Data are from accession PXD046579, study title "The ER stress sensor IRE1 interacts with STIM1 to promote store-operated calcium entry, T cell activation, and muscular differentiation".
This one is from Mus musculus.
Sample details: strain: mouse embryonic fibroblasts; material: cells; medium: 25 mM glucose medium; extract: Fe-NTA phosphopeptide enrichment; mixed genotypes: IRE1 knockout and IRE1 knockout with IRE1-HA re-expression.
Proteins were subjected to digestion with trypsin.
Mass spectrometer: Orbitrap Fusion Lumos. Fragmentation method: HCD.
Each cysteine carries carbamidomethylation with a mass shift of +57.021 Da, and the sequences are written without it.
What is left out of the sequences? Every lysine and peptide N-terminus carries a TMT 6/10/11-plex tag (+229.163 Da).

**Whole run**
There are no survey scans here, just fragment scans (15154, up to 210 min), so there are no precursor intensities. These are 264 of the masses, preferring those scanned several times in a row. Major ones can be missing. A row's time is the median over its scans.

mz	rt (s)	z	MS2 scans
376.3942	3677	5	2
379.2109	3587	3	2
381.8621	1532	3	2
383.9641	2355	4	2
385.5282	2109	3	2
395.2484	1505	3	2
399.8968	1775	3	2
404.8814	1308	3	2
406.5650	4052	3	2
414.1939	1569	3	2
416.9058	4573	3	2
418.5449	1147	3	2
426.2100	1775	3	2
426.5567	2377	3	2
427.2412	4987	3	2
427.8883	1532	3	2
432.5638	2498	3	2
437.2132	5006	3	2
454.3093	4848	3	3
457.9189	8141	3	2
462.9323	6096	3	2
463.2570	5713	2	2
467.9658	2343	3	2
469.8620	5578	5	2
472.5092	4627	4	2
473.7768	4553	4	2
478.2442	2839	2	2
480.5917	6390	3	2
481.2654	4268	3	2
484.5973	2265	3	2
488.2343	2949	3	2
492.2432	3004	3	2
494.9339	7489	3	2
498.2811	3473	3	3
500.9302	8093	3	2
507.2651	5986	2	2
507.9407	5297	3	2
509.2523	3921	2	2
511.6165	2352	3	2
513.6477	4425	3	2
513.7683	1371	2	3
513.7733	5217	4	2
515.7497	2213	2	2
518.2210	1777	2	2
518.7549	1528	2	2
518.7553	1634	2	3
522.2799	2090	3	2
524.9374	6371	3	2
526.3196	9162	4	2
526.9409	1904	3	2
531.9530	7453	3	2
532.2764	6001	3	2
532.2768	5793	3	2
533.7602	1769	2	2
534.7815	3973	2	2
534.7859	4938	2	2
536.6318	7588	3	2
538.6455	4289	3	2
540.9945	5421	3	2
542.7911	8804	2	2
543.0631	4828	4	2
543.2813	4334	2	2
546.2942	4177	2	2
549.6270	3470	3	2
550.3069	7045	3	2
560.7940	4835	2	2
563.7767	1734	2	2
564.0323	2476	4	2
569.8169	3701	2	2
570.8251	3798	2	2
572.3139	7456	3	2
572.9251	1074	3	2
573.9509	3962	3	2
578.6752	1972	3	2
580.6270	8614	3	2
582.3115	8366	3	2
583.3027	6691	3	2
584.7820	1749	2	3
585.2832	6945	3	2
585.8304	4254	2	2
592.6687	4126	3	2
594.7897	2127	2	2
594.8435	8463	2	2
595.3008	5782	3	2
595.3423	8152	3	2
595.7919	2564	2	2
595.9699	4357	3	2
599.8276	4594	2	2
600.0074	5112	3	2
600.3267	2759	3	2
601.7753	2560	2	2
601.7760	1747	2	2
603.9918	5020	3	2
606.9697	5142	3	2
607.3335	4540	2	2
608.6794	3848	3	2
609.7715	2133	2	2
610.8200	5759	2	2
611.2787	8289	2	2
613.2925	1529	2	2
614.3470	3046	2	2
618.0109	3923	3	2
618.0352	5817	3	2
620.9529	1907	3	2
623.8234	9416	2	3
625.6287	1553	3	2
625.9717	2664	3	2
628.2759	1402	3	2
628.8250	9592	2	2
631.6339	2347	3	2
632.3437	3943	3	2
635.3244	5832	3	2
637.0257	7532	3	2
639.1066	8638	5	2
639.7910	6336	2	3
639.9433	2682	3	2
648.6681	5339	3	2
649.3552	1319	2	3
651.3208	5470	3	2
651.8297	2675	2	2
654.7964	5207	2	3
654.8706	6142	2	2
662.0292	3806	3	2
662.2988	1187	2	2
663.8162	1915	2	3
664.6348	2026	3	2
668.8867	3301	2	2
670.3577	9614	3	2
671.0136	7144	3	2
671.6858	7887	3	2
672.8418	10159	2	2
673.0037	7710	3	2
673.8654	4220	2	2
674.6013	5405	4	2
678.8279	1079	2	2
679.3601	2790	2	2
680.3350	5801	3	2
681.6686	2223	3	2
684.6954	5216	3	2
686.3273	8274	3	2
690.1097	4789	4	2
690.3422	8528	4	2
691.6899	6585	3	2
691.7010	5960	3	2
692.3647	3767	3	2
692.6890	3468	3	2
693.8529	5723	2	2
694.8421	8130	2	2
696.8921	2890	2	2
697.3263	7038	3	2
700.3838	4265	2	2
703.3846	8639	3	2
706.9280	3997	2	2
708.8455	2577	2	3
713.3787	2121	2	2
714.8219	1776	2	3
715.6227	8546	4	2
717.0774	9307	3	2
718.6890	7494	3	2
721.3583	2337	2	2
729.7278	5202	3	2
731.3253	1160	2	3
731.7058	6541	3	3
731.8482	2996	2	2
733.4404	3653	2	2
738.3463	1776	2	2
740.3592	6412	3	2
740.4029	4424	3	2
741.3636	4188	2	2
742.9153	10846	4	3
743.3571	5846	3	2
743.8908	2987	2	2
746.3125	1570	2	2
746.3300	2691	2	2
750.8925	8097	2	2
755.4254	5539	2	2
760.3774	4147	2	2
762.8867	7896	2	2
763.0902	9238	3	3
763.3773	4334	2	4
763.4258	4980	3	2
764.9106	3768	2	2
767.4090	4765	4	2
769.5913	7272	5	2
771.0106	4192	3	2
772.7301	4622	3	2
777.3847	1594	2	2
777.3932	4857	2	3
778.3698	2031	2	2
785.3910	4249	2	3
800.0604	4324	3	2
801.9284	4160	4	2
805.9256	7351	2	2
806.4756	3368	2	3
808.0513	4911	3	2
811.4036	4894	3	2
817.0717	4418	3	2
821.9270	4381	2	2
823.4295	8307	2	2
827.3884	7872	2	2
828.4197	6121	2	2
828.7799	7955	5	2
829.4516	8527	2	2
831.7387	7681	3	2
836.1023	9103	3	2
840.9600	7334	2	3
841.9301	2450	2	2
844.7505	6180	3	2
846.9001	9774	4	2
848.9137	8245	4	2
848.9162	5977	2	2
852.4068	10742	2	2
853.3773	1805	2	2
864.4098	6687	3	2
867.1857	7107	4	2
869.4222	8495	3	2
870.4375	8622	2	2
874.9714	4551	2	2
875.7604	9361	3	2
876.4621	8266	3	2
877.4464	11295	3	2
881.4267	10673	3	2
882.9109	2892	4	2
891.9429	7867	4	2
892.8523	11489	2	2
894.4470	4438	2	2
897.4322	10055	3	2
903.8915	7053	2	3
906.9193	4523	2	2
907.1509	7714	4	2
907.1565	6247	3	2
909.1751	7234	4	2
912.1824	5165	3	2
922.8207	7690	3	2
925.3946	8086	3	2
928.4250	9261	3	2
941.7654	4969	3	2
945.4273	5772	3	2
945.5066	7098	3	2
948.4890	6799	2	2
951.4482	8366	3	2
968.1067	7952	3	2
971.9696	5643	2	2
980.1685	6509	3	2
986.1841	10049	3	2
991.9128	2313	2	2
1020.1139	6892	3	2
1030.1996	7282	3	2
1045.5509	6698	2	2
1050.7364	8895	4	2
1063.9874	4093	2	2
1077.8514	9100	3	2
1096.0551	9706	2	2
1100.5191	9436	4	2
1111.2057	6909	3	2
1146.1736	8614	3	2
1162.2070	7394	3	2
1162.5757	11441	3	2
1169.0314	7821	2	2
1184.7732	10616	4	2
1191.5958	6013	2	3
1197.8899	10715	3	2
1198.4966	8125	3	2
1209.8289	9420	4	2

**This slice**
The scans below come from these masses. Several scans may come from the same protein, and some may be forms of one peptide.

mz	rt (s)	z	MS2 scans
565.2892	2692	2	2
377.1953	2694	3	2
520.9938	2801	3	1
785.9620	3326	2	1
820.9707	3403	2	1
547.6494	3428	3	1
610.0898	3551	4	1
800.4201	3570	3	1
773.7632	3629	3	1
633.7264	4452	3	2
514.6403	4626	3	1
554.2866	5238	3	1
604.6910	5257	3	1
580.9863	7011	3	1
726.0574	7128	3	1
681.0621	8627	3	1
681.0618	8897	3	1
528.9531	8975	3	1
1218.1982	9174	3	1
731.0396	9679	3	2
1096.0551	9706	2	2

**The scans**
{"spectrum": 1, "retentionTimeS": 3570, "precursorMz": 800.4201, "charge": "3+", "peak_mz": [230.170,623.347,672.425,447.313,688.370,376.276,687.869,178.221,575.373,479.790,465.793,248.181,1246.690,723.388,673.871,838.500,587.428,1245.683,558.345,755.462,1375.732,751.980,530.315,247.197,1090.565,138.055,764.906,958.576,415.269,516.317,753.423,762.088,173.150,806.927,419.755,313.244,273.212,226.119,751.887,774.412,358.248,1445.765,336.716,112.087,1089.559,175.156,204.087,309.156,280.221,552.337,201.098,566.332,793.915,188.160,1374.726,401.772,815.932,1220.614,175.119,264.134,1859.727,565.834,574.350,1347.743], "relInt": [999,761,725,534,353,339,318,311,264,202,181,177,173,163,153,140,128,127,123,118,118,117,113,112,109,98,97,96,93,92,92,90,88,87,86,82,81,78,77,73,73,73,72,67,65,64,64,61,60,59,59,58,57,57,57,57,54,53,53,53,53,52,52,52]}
Match: KQNETADEATT[Phospho]PQAK [75%]; KQNETADEAT[Phospho]TPQAK [25%]
From: Nucleolar and coiled-body phosphoprotein 1 (Nolc1, E9Q5C9)
Peak annotations (best match):
intact tag 230.17
b7^2 623.35
y4 672.43
y2 447.31
b8^2 iso1 688.37
y1 376.28
b8^2 687.87
y3 575.37
b4^2 479.79
b7 iso1 1246.69
b9^2 723.39
b1 587.43
b7 1245.68
y3-NH3 558.35
y5-H3PO4 755.46
b5^2 530.32
b10-H2O^2 764.91
b4 958.58
b3^2 415.27
int(PQ) 226.12
b2^2 358.25
b9 1445.77
y4^2 336.72
b6^2 iso1 566.33
b8 1374.73
b6^2 565.83

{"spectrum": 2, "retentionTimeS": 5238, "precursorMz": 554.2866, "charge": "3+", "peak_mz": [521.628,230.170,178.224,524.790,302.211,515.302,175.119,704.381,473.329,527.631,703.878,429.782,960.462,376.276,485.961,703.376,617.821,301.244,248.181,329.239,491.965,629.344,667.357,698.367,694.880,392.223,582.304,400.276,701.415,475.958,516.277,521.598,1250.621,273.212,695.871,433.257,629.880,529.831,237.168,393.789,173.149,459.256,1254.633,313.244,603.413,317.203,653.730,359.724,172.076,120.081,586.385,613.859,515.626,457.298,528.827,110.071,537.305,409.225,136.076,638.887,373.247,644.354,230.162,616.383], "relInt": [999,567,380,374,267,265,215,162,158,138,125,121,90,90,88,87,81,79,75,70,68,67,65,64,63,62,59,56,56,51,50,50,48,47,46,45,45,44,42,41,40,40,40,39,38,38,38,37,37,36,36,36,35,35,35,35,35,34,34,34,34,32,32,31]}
Match: VADNS[Phospho]FDAKR [99%]
From: Nucleolar and coiled-body phosphoprotein 1 (Nolc1, E9Q5C9)
Peak annotations:
p-H3PO4^3 521.63
intact tag 230.17
y7-H3PO4^2 524.79
y3^2 302.21
b3 515.30
y1 175.12
b7-H3PO4 960.46
y9-H3PO4^2 617.82
a1 301.24
b1 329.24
b4 629.34
b5-H3PO4 698.37
b9-H3PO4^2 694.88
y8-H3PO4^2 582.30
b2 400.28
y4-NH3 701.42
y5^2 433.26
y3 603.41
y4^2 359.72
F immonium 120.08
y3-NH3 586.39

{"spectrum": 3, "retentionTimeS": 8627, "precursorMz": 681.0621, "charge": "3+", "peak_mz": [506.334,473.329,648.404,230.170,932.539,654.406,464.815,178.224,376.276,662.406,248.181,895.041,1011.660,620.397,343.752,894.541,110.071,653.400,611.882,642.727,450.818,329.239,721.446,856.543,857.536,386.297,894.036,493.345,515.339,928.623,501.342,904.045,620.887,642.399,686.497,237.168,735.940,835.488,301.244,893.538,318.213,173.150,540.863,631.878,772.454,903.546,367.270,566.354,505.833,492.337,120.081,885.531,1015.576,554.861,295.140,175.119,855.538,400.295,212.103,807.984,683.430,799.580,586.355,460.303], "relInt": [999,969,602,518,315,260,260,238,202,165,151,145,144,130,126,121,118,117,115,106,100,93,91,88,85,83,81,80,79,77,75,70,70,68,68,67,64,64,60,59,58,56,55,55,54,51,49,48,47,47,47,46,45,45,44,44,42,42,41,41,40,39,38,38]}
Match: VKLET[Phospho]PNTFPK [99%]
From: Nucleolar and coiled-body phosphoprotein 1 (Nolc1, E9Q5C9)
Peak annotations:
b5-H3PO4^2 506.33
y2 473.33
p-H3PO4^3 648.40
intact tag 230.17
y6 932.54
b4^2 464.82
y1 376.28
b8-H3PO4^2 662.41
b5-H3PO4 1011.66
y3 620.40
b2^2 343.75
b7-H3PO4^2 611.88
b1 329.24
y4 721.45
b4 928.62
b2 686.50
y2^2 237.17
b9-H3PO4^2 735.94
y5 835.49
a1 301.24
F immonium 120.08
y7-H3PO4 1015.58
b6-H3PO4^2 554.86
b3^2 400.30
int(PN) 212.10
y10-H3PO4^2 807.98
b3 799.58

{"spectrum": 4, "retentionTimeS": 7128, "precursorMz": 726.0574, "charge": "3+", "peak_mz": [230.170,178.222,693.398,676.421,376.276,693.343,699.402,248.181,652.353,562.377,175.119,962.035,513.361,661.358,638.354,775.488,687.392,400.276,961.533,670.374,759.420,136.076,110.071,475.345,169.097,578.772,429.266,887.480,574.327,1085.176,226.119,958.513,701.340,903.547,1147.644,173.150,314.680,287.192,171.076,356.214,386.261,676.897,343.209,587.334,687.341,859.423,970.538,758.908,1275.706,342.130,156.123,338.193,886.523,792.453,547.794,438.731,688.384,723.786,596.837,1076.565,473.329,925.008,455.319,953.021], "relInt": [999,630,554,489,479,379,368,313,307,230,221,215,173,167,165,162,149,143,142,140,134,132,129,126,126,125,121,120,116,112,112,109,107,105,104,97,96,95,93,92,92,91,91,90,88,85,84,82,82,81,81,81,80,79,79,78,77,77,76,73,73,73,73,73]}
Match: GS[Phospho]YRGGSISVQVNSVK [80%]; GSYRGGS[Phospho]ISVQVNSVK [15%]
From: Nucleolar and coiled-body phosphoprotein 1 (Nolc1, E9Q5C9)
Peak annotations (best match):
intact tag 230.17
p-H3PO4^3 693.40
y4 676.42
y1 376.28
b11-H3PO4^2 652.35
y3 562.38
y5 775.49
Y immonium 136.08
y2 475.35
b9-H2O^2 578.77
b11^2 701.34
y6 903.55
b1 287.19
b2-H3PO4 356.21
b13-H3PO4^2 758.91
b4-H3PO4^2 338.19
y6-NH3 886.52
b7-H3PO4^2 438.73
b9-H3PO4 1076.57

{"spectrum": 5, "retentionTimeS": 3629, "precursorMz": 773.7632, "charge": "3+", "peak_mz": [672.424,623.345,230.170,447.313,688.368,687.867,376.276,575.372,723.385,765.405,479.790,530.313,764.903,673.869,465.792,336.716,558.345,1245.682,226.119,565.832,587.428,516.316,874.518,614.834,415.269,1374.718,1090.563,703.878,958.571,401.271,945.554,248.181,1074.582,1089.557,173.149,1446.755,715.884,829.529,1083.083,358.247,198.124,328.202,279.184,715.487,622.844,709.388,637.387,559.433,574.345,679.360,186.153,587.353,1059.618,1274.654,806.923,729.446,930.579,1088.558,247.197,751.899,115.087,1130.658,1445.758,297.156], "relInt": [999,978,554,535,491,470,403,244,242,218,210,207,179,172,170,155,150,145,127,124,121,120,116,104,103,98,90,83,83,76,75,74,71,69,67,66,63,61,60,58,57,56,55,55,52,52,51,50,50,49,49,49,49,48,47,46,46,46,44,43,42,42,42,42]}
Match: KQNETADEATTPQAK [99%]
From: Nucleolar and coiled-body phosphoprotein 1 (Nolc1, E9Q5C9)
Peak annotations:
y4 672.42
b7^2 623.35
intact tag 230.17
y2 447.31
b8^2 iso1 688.37
b8^2 687.87
y1 376.28
y3 575.37
b9^2 723.39
b10-H2O^2 iso1 765.41
b4^2 479.79
b5^2 530.31
b10-H2O^2 764.90
y4^2 336.72
y3-NH3 558.35
b7 1245.68
int(PQ) 226.12
b6^2 565.83
b1 587.43
y6 874.52
b7-NH3^2 614.83
b3^2 415.27
b8 1374.72
b4 958.57
y7 945.55
b9 iso1 1446.76
b3 829.53
b2^2 358.25
int(PQ-CO) 198.12
y4-NH3^2 328.20
b2 715.49
a1 559.43
b8-NH3^2 679.36
b5 1059.62
a4 930.58
b6 1130.66
b9 1445.76
int(PQA) 297.16

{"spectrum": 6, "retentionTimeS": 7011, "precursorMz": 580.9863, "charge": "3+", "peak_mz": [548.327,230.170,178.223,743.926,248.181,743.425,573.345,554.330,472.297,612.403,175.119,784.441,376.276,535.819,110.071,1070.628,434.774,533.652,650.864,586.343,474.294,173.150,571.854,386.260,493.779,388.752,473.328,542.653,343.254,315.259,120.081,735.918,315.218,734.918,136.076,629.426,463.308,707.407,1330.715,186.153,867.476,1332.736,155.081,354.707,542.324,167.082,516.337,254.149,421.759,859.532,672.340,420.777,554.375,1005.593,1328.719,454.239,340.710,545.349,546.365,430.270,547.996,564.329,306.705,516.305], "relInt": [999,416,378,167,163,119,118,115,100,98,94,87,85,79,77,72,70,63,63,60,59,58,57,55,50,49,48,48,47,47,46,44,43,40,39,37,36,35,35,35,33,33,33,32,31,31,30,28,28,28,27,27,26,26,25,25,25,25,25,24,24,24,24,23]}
Match: LETPNT[Phospho]FPKR [99%]
From: Nucleolar and coiled-body phosphoprotein 1 (Nolc1, E9Q5C9)
Peak annotations:
p-H3PO4^3 548.33
intact tag 230.17
b3 573.35
b2 472.30
y3-NH3 612.40
y1 175.12
b5 784.44
y7-H3PO4^2 535.82
y7-H3PO4 1070.63
y9-H3PO4^2 650.86
y8-H3PO4^2 586.34
y4^2 388.75
b1 343.25
a1 315.26
F immonium 120.08
y3^2 315.22
y3 629.43
b6-H3PO4 867.48
y5-H3PO4 859.53
a3 545.35
y5-H3PO4^2 430.27
y3-NH3^2 306.71

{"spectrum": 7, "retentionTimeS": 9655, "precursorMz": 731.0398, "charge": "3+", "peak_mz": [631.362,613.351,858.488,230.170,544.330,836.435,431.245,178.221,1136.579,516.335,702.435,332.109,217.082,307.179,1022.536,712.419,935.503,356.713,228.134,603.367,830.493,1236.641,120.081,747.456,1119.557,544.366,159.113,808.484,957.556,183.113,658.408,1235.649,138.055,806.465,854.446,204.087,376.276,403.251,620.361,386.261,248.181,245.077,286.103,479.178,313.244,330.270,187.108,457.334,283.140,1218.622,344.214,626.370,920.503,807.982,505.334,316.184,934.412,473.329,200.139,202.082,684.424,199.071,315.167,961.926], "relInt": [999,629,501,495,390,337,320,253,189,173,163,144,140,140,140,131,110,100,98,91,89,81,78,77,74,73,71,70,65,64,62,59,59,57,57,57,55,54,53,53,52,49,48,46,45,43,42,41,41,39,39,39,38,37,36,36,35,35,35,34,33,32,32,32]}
Match: GGSISVQVNSVKFDS[Phospho]E [99%]
From: Nucleolar and coiled-body phosphoprotein 1 (Nolc1, E9Q5C9)
Peak annotations:
b5 631.36
b5-H2O 613.35
b7 858.49
intact tag 230.17
b4 544.33
y5-H3PO4 836.44
b3 431.25
y8-H3PO4 1136.58
a4 516.34
y3-H3PO4 332.11
y2-H3PO4 217.08
b15^2 1022.54
b6-H2O 712.42
y6-H3PO4 935.50
int(VQ) 228.13
a5 603.37
a7 830.49
F immonium 120.08
int(SVK) 544.37
int(SV-CO) 159.11
b12^2 iso1 808.48
b8 957.56
int(NSVK) 658.41
y9-H3PO4 1235.65
a3 403.25
int(KFD) 620.36
y4-H3PO4 479.18
int(SV) 187.11
int(VK) 457.33
b2 344.21
b12^2 807.98
int(KF) 505.33
y5 934.41
int(VQ-CO) 200.14
int(NS) 202.08
int(SVQ) 315.17

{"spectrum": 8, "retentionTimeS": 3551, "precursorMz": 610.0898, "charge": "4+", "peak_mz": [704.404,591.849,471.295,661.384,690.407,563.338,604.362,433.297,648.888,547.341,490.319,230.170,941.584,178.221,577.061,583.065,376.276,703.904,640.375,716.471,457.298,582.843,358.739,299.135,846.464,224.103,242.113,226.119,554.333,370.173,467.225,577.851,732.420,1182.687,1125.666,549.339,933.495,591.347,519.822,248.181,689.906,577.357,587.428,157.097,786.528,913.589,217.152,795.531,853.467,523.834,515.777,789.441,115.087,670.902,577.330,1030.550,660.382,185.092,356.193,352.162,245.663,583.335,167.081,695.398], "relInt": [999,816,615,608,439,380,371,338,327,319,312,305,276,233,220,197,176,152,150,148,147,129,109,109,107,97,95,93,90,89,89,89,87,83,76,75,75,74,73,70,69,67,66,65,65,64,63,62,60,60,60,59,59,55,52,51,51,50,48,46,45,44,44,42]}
Match: KEPQPSGPQPSGGAGGGGGK [99%]
From: Mitochondrial inner membrane m-AAA protease component AFG3L2 (Afg3l2, Q8JZQ2)
Peak annotations:
b9^2 704.40
b7^2 591.85
b4^2 471.30
y6 661.38
b6^2 563.34
y5 604.36
y2 433.30
y4 547.34
y3 490.32
intact tag 230.17
b4 941.58
y1 376.28
b8^2 640.38
b2 716.47
b7-H2O^2 582.84
b2^2 358.74
int(PSGG) 299.14
y9 846.46
int(PSG-H2O) 224.10
int(PSG) 242.11
int(PQ) 226.12
b6-H2O^2 554.33
int(QPSG) 370.17
int(PQPSG) 467.23
y7 732.42
b7 1182.69
b6 1125.67
y10 933.50
b5^2 519.82
b1 587.43
int(PS-CO) 157.10
a4 913.59
y2^2 217.15
b13^2 853.47
y11^2 515.78
y8 789.44
y11 1030.55
int(PS) 185.09
y3^2 245.66
b7-NH3^2 583.34
int(PS-H2O) 167.08
b9-H2O^2 695.40

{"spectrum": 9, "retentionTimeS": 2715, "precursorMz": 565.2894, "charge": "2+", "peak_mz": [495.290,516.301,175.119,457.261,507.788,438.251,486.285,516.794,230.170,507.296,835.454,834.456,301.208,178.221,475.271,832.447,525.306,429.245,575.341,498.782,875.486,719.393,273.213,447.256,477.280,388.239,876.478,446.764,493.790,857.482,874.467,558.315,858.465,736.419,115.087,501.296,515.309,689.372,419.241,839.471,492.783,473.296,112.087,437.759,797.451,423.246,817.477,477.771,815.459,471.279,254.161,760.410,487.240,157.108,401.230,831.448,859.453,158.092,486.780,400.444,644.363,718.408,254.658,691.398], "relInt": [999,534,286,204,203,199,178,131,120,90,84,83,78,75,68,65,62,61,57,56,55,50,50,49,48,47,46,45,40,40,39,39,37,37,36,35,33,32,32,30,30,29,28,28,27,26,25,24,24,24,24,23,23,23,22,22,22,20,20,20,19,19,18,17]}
Match: ASS[Phospho]PFRR [99%]
From: Nucleolar and coiled-body phosphoprotein 1 (Nolc1, E9Q5C9)
Peak annotations:
p-H3PO4^2 516.30
y1 175.12
b3-H3PO4 457.26
intact tag 230.17
b1 301.21
b6-H3PO4^2 429.25
y4 575.34
a1 273.21
b2 388.24
b6-H3PO4 857.48
y4-NH3 558.32
R-NH3 immonium 112.09
y1-H2O 157.11
int(PFR) 401.23
y1-NH3 158.09
y5-H3PO4 644.36

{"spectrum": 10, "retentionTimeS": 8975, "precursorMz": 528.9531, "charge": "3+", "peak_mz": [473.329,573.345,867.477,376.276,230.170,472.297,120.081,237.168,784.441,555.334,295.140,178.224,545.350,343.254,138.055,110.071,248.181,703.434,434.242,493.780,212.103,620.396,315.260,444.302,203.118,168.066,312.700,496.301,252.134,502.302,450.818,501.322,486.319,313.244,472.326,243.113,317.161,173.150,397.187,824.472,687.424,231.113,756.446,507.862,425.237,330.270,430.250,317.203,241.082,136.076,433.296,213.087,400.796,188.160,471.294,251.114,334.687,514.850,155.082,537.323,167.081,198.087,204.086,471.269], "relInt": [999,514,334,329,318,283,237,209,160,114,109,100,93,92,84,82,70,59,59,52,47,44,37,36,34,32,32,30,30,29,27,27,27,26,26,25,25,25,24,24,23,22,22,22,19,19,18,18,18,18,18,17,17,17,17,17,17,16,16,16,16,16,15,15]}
Relative to scan 6, this peptide measures about 156.10 Da lighter. Shared peaks include scan 6's b1, b2, b3 and b5. Shifted by that mass, divided by the ion's charge: scan 6's y3 to 473.33 (y2 here), y3^2 to 237.17 (y2^2 here).
Match: LETPNT[Phospho]FPK [99%]
From: Nucleolar and coiled-body phosphoprotein 1 (Nolc1, E9Q5C9)
Peak annotations:
y2 473.33
b3 573.35
b6-H3PO4 867.48
y1 376.28
intact tag 230.17
b2 472.30
F immonium 120.08
y2^2 237.17
b5 784.44
b3-H2O 555.33
a3 545.35
b1 343.25
y4-H3PO4 703.43
int(PN) 212.10
y3 620.40
a1 315.26
a2 444.30
a5 756.45

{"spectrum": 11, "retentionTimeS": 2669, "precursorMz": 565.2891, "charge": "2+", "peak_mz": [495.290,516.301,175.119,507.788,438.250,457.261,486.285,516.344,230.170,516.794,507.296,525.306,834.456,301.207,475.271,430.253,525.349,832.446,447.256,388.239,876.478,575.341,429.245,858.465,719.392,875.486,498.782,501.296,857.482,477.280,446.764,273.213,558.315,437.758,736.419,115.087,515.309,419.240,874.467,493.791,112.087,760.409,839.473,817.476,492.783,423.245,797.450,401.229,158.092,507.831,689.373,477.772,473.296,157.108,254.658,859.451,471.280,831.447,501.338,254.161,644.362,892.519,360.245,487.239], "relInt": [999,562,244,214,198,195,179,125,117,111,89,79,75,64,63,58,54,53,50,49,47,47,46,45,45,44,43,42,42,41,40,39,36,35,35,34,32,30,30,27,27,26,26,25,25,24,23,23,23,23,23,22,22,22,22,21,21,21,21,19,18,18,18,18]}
The same precursor as scan 9. Recurring here: scan 9's b1, b2, y1 and y4.
Match: ASS[Phospho]PFRR [98%]
From: Nucleolar and coiled-body phosphoprotein 1 (Nolc1, E9Q5C9)
Peak annotations:
p-H3PO4^2 516.30
y1 175.12
b3-H3PO4 457.26
intact tag 230.17
b1 301.21
b2 388.24
y4 575.34
b6-H3PO4^2 429.25
b6-H3PO4 857.48
a1 273.21
y4-NH3 558.32
R-NH3 immonium 112.09
int(PFR) 401.23
y1-NH3 158.09
y1-H2O 157.11
y5-H3PO4 644.36
a2 360.25

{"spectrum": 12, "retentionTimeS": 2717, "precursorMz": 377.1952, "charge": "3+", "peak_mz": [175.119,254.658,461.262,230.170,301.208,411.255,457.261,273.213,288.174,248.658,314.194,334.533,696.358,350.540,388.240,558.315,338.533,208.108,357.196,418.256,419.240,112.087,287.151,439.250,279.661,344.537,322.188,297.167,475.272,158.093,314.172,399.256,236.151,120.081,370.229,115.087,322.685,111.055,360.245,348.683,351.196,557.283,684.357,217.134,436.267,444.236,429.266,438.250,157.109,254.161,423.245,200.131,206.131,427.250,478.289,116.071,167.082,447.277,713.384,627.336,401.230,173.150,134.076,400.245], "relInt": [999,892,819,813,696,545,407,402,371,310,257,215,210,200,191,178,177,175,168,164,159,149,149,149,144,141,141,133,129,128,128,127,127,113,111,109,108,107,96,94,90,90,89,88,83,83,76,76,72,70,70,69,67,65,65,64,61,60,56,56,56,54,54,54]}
Same neutral mass as scan 11, at another charge. The peaks in common include that scan's b1, b2 and y1.
Match: ASS[Phospho]PFRR [99%]
From: Nucleolar and coiled-body phosphoprotein 1 (Nolc1, E9Q5C9)
Peak annotations:
y1 175.12
y3-NH3 461.26
intact tag 230.17
b1 301.21
b3-H3PO4 457.26
a1 273.21
y4^2 288.17
y2-NH3 314.19
b2 388.24
y4-NH3 558.32
R-NH3 immonium 112.09
y4-NH3^2 279.66
p-H3PO4^3 344.54
y1-NH3 158.09
F immonium 120.08
b2-H2O 370.23
y5-H3PO4^2 322.69
a2 360.25
y1-H2O 157.11
y3 478.29
int(PFR) 401.23

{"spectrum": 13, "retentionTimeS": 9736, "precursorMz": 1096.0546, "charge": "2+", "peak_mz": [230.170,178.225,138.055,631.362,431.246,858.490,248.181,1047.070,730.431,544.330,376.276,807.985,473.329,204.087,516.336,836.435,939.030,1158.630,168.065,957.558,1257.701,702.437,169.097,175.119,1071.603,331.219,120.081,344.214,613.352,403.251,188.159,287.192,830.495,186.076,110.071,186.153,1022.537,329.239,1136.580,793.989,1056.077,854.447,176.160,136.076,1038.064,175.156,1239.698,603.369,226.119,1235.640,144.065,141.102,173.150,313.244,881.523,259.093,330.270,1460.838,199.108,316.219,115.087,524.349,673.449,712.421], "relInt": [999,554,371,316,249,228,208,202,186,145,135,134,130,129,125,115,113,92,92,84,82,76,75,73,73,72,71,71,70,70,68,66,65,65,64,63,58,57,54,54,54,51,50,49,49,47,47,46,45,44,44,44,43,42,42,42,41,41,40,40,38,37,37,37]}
The same neutral mass as scan 7, at another charge. The peaks in common include that scan's b2, b3, b4, b5, b7, b8, b12^2 and b15^2.
Match: GGSISVQVNSVKFDS[Phospho]E [99%]
From: Nucleolar and coiled-body phosphoprotein 1 (Nolc1, E9Q5C9)
Peak annotations:
intact tag 230.17
b5 631.36
b3 431.25
b7 858.49
p-H3PO4^2 1047.07
b6 730.43
b4 544.33
b12^2 807.99
a4 516.34
y5-H3PO4 836.44
b14^2 939.03
b10 1158.63
b8 957.56
b11 1257.70
a6 702.44
b9 1071.60
F immonium 120.08
b2 344.21
b5-H2O 613.35
a3 403.25
b1 287.19
a7 830.50
b15^2 1022.54
y8-H3PO4 1136.58
b11-H2O 1239.70
a5 603.37
y9-H3PO4 1235.64
b13^2 881.52
a2 316.22
b6-H2O 712.42

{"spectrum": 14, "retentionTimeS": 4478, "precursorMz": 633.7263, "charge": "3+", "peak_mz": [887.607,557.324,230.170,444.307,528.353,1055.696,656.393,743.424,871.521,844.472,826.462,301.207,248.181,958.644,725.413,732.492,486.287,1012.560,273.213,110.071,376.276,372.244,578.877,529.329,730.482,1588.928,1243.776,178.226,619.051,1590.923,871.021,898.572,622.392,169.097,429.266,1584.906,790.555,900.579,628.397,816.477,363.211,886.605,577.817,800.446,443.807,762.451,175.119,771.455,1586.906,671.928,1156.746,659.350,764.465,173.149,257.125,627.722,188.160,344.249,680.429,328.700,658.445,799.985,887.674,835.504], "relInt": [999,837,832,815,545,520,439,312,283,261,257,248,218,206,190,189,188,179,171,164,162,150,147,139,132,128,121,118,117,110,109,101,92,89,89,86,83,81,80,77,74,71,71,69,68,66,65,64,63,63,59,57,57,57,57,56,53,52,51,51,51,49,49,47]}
Match: AAGGAVSTPAPGKK [99%]
From: Nucleolar and coiled-body phosphoprotein 1 (Nolc1, E9Q5C9)
Peak annotations:
y4 887.61
b5 557.32
intact tag 230.17
y4^2 444.31
y6^2 528.35
y6 1055.70
b6 656.39
b7 743.42
b8 844.47
b8-H2O 826.46
b1 301.21
y5 958.64
b7-H2O 725.41
b4 486.29
b10 1012.56
a1 273.21
y1 376.28
b2 372.24
y7^2 578.88
a5 529.33
y8 1243.78
y8^2 622.39
int(PA) 169.10
b3 429.27
y3 790.56
a6 628.40
a8 816.48
b13^2 762.45
y9^2 671.93
y7 1156.75
y12^2 764.47
int(AGGA) 257.13
p-H2O^3 627.72
a2 344.25
int(PAPGK) 680.43
y13^2 799.99

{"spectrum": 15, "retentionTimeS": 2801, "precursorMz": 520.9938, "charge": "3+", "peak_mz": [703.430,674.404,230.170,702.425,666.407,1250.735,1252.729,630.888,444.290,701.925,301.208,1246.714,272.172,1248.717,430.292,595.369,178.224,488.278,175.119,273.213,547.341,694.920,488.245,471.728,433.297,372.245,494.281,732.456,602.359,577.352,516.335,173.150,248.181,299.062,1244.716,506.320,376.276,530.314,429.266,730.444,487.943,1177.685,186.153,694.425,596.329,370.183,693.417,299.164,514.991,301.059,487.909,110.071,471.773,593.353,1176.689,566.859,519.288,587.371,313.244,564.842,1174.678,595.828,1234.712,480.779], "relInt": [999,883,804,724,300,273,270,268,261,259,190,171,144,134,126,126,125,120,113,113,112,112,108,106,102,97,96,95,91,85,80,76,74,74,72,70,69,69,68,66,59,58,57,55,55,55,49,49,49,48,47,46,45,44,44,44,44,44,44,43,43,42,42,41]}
Match: AAGTKPGSGK [99%]
From: Nucleolar and coiled-body phosphoprotein 1 (Nolc1, E9Q5C9)
Peak annotations:
y5 674.40
intact tag 230.17
y9^2 630.89
b5^2 444.29
b1 301.21
y8^2 595.37
a1 273.21
y2 433.30
b2 372.25
y4 577.35
y6^2 516.34
y1 376.28
b4 530.31
b3 429.27
p-H2O^3 514.99
b9^2 593.35
y7^2 566.86
int(AGTK) 587.37
b8^2 564.84

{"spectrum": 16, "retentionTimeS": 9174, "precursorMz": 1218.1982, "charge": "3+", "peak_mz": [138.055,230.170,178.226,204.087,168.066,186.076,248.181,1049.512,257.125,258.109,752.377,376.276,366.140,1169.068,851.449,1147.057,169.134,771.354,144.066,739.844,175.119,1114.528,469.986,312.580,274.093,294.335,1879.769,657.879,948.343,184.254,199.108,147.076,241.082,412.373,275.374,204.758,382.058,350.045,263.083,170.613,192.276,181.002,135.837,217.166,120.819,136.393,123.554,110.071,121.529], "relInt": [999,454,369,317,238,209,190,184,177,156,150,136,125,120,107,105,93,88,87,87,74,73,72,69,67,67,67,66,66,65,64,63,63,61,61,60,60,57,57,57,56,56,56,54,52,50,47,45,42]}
Match: GSSYQVM[Oxidation]DHLDY[Phospho]STNEENPVTTDEQIVQQ [30%]; GSSYQVM[Oxidation]DHLDYS[Phospho]TNEENPVTTDEQIVQQ [10%]; GSSYQVM[Oxidation]DHLDYSTNEENPVT[Phospho]TDEQIVQQ [5%]; GSSYQVM[Oxidation]DHLDYSTNEENPVTT[Phospho]DEQIVQQ [5%]
From: Signal peptide peptidase-like 2A (Sppl2a, Q9JJF9), if the peptide is right
Peak annotations (best match):
intact tag 230.17
b8-CH4SO 1049.51
y2-H2O 257.13
y2-NH3 258.11
b5 752.38
b6 851.45
b11^2 739.84
y1 147.08
H immonium 110.07

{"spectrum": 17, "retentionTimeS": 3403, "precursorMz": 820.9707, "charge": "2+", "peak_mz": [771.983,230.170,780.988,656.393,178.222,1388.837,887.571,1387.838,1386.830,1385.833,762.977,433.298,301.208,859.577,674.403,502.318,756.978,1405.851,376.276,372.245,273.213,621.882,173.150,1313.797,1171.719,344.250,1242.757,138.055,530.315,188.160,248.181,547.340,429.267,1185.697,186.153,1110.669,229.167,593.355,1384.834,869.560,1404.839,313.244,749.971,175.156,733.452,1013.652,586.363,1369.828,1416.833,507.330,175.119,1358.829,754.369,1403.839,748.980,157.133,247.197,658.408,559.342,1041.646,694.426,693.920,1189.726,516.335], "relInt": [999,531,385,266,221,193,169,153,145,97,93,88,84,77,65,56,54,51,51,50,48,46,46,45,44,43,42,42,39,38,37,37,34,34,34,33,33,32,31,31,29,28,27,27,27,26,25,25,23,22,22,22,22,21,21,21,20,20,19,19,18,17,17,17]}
Compared with scan 15, the neutral mass is about 79.97 Da heavier. Shared peaks include that scan's b1, b2, b3, b4, y1 and y2. Shifted by that mass: that scan's y5 to 754.37.
Match: AAGTKPGS[Phospho]GK [99%]
From: Nucleolar and coiled-body phosphoprotein 1 (Nolc1, E9Q5C9)
Peak annotations:
p-H3PO4^2 771.98
intact tag 230.17
y5-H3PO4 656.39
b5 887.57
y2 433.30
b1 301.21
a5 859.58
y3-H3PO4 502.32
y1 376.28
b2 372.25
a1 273.21
y9-H3PO4^2 621.88
y8-H3PO4 1171.72
a2 344.25
y9-H3PO4 1242.76
b4 530.32
b3 429.27
b8-H3PO4 1110.67
b5-H2O 869.56
y6-H3PO4 1013.65
y8-H3PO4^2 586.36
y6-H3PO4^2 507.33
y5 754.37
y4-H3PO4 559.34
b7 1041.65
int(GTK) 516.34

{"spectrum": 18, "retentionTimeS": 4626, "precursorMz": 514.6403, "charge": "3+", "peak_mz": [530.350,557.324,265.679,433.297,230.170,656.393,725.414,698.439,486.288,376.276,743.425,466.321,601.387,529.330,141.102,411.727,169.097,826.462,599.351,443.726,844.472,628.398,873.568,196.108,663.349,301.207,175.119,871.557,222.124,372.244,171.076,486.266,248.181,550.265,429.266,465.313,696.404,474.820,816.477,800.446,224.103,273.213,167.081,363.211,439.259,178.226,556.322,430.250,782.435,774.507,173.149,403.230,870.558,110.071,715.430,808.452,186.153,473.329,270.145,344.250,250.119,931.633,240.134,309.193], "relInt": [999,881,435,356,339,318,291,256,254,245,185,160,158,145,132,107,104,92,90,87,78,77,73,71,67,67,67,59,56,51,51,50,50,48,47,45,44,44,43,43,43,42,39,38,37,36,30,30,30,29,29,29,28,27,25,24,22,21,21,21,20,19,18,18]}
Compared with scan 14, this peptide measures about 357.26 Da lighter. The peaks in common include scan 14's b2, b3, b4, b5, b6, b7, b8 and y1. Moved by the same mass, divided by the ion's charge: that scan's y3 to 433.30 (y2 here), y4 to 530.35 (y3 here), y4^2 to 265.68 (y3^2 here), y5 to 601.39 (y4 here), y6 to 698.44 (y5 here).
Match: AAGGAVSTPAPGK [99%]
From: Nucleolar and coiled-body phosphoprotein 1 (Nolc1, E9Q5C9)
Peak annotations:
y3 530.35
b5 557.32
y3^2 265.68
y2 433.30
intact tag 230.17
b6 656.39
b7-H2O 725.41
y5 698.44
b4 486.29
y1 376.28
b7 743.43
y4 601.39
a5 529.33
int(PA-CO) 141.10
int(PA) 169.10
b8-H2O 826.46
b8 844.47
a6 628.40
b1 301.21
b2 372.24
b3 429.27
a8 816.48
a1 273.21
a7 715.43
int(TPA) 270.15
a2 344.25

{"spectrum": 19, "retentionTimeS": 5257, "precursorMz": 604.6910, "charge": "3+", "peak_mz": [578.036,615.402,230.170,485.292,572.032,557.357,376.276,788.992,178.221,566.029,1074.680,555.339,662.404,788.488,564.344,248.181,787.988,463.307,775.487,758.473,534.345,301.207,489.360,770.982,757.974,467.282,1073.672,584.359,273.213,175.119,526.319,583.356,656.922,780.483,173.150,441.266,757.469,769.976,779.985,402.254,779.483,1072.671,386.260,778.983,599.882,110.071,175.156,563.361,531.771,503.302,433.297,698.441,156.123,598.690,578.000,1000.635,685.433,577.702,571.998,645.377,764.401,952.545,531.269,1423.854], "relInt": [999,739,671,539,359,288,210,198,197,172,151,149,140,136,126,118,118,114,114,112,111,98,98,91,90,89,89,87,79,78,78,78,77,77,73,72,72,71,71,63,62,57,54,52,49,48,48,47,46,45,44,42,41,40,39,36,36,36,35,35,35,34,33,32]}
Match: ATT[Phospho]PKIQASK [99%]
From: Nucleolar and coiled-body phosphoprotein 1 (Nolc1, E9Q5C9)
Peak annotations:
y7^2 615.40
intact tag 230.17
b3-H3PO4 485.29
p-H3PO4^3 572.03
y1 376.28
y4 662.40
y2 463.31
y5 775.49
y3 534.35
b1 301.21
a1 273.21
y8-H3PO4^2 656.92
y5-H2O 757.47
b2 402.25
p-H2O^3 598.69
y4-NH3 645.38

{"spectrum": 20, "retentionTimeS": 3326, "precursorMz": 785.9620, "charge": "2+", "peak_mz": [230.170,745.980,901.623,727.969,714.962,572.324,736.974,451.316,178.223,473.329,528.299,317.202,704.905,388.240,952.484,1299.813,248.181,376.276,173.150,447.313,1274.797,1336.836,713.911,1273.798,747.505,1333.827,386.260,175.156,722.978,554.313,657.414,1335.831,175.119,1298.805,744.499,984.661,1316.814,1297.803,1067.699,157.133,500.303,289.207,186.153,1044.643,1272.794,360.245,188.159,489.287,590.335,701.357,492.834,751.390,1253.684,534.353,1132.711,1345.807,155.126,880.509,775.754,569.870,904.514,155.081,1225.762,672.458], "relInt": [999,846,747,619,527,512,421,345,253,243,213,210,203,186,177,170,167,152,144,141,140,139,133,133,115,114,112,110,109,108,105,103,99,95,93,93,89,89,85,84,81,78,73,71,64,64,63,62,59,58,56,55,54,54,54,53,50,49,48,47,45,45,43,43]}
Match: SATT[Phospho]PKAK [99%]
From: Nucleolar and coiled-body phosphoprotein 1 (Nolc1, E9Q5C9)
Peak annotations:
intact tag 230.17
y4 901.62
b4-H3PO4 572.32
p-H3PO4^2 736.97
y4^2 451.32
b1 317.20
b2 388.24
y1 376.28
y2 447.31
y5-H3PO4 984.66
a1 289.21
a2 360.25
b3 489.29
y5-H3PO4^2 492.83

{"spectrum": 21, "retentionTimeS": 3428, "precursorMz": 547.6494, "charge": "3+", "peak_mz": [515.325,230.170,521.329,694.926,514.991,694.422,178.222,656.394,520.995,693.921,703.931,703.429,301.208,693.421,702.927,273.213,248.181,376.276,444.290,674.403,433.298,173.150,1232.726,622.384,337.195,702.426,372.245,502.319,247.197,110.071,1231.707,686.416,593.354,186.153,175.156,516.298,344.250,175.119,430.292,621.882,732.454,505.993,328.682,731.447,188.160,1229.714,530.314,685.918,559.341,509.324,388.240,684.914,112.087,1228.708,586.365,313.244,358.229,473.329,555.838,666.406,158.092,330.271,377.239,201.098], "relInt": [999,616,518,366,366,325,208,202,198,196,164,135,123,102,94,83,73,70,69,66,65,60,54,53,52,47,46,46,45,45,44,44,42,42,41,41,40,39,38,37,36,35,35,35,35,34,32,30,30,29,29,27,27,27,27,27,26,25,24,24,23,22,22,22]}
Same neutral mass as scan 17, at another charge and at about the same time. Recurring here: scan 17's b1, b2, b4, y1 and y2.
Match: AAGTKPGS[Phospho]GK [99%]
From: Nucleolar and coiled-body phosphoprotein 1 (Nolc1, E9Q5C9)
Peak annotations:
intact tag 230.17
b7^2 521.33
p-H3PO4^3 514.99
y5-H3PO4 656.39
b1 301.21
a1 273.21
y1 376.28
b5^2 444.29
y2 433.30
y9-H3PO4^2 iso1 622.38
b2 372.25
y3-H3PO4 502.32
a2 344.25
y9-H3PO4^2 621.88
b4 530.31
y4-H3PO4 559.34
y8-H3PO4^2 586.37
b8-H3PO4^2 555.84

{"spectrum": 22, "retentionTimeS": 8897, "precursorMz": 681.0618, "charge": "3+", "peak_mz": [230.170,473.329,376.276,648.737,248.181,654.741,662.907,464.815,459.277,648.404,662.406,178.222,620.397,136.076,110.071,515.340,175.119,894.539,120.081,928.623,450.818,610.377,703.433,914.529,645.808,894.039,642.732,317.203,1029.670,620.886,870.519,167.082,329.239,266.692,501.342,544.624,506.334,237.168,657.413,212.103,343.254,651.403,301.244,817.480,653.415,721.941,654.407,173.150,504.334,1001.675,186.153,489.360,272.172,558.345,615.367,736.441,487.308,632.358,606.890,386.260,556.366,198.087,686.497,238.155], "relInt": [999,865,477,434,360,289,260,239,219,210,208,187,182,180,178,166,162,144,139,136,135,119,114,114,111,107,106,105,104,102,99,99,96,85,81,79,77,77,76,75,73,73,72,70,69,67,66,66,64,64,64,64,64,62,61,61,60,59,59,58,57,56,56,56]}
Same precursor as scan 3, but 5 min later. A modification may sit on another residue here, which would move the fragments between the two sites. The peaks in common include that scan's b1, b2, b4, b4^2, y1, y2, y2^2 and y3.
Match: VKLETPNT[Phospho]FPK [99%]
From: Nucleolar and coiled-body phosphoprotein 1 (Nolc1, E9Q5C9)
Peak annotations:
intact tag 230.17
y2 473.33
y1 376.28
p-H3PO4^3 iso1 648.74
b8-H3PO4^2 iso1 662.91
b4^2 464.82
p-H3PO4^3 648.40
b8-H3PO4^2 662.41
y3 620.40
b5^2 515.34
F immonium 120.08
b4 928.62
y4-H3PO4 703.43
y6-H3PO4 914.53
b5 1029.67
b7^2 620.89
b1 329.24
b5-H2O^2 506.33
y2^2 237.17
a1 301.24
y5-H3PO4 817.48
a5 1001.68
b2 686.50

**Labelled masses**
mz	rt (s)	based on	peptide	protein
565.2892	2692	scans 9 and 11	ASS[Phospho]PFRR	Nolc1
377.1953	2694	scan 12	ASS[Phospho]PFRR	Nolc1
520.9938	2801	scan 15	AAGTKPGSGK	Nolc1
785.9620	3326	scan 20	SATT[Phospho]PKAK	Nolc1
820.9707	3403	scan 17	AAGTKPGS[Phospho]GK	Nolc1
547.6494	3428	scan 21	AAGTKPGS[Phospho]GK	Nolc1
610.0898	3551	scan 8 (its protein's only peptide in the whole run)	KEPQPSGPQPSGGAGGGGGK	Afg3l2 (rests on one peptide)
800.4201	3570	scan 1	KQNETADEATT[Phospho]PQAK (site uncertain)	Nolc1
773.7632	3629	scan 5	KQNETADEATTPQAK	Nolc1
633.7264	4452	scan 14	AAGGAVSTPAPGKK	Nolc1
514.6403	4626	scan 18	AAGGAVSTPAPGK	Nolc1
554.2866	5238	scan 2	VADNS[Phospho]FDAKR	Nolc1
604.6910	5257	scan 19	ATT[Phospho]PKIQASK	Nolc1
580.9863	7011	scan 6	LETPNT[Phospho]FPKR	Nolc1
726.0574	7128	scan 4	GS[Phospho]YRGGSISVQVNSVK (site uncertain)	Nolc1
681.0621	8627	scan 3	VKLET[Phospho]PNTFPK	Nolc1
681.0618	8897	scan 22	VKLETPNT[Phospho]FPK	Nolc1
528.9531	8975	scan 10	LETPNT[Phospho]FPK	Nolc1
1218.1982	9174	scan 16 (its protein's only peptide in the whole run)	GSSYQVM[Oxidation]DHLDY[Phospho]STNEENPVTTDEQIVQQ (only a guess)	Sppl2a, if the peptide is right (rests on one peptide)
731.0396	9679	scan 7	GGSISVQVNSVKFDS[Phospho]E	Nolc1
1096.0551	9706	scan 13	GGSISVQVNSVKFDS[Phospho]E	Nolc1

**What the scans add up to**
- Scans 1, 2, 3, 4, 5, 6, 7, 9, 10, 11, 12, 13, 14, 15, 17, 18, 19, 20, 21 and 22: 13 peptides of Nucleolar and coiled-body phosphoprotein 1 (Nolc1, E9Q5C9). These scans cover residues 448-455, 497-510, 538-547, 578-587, 590-604, 606-617, 624-630, 642-651 and 683-702 of its 702 residues.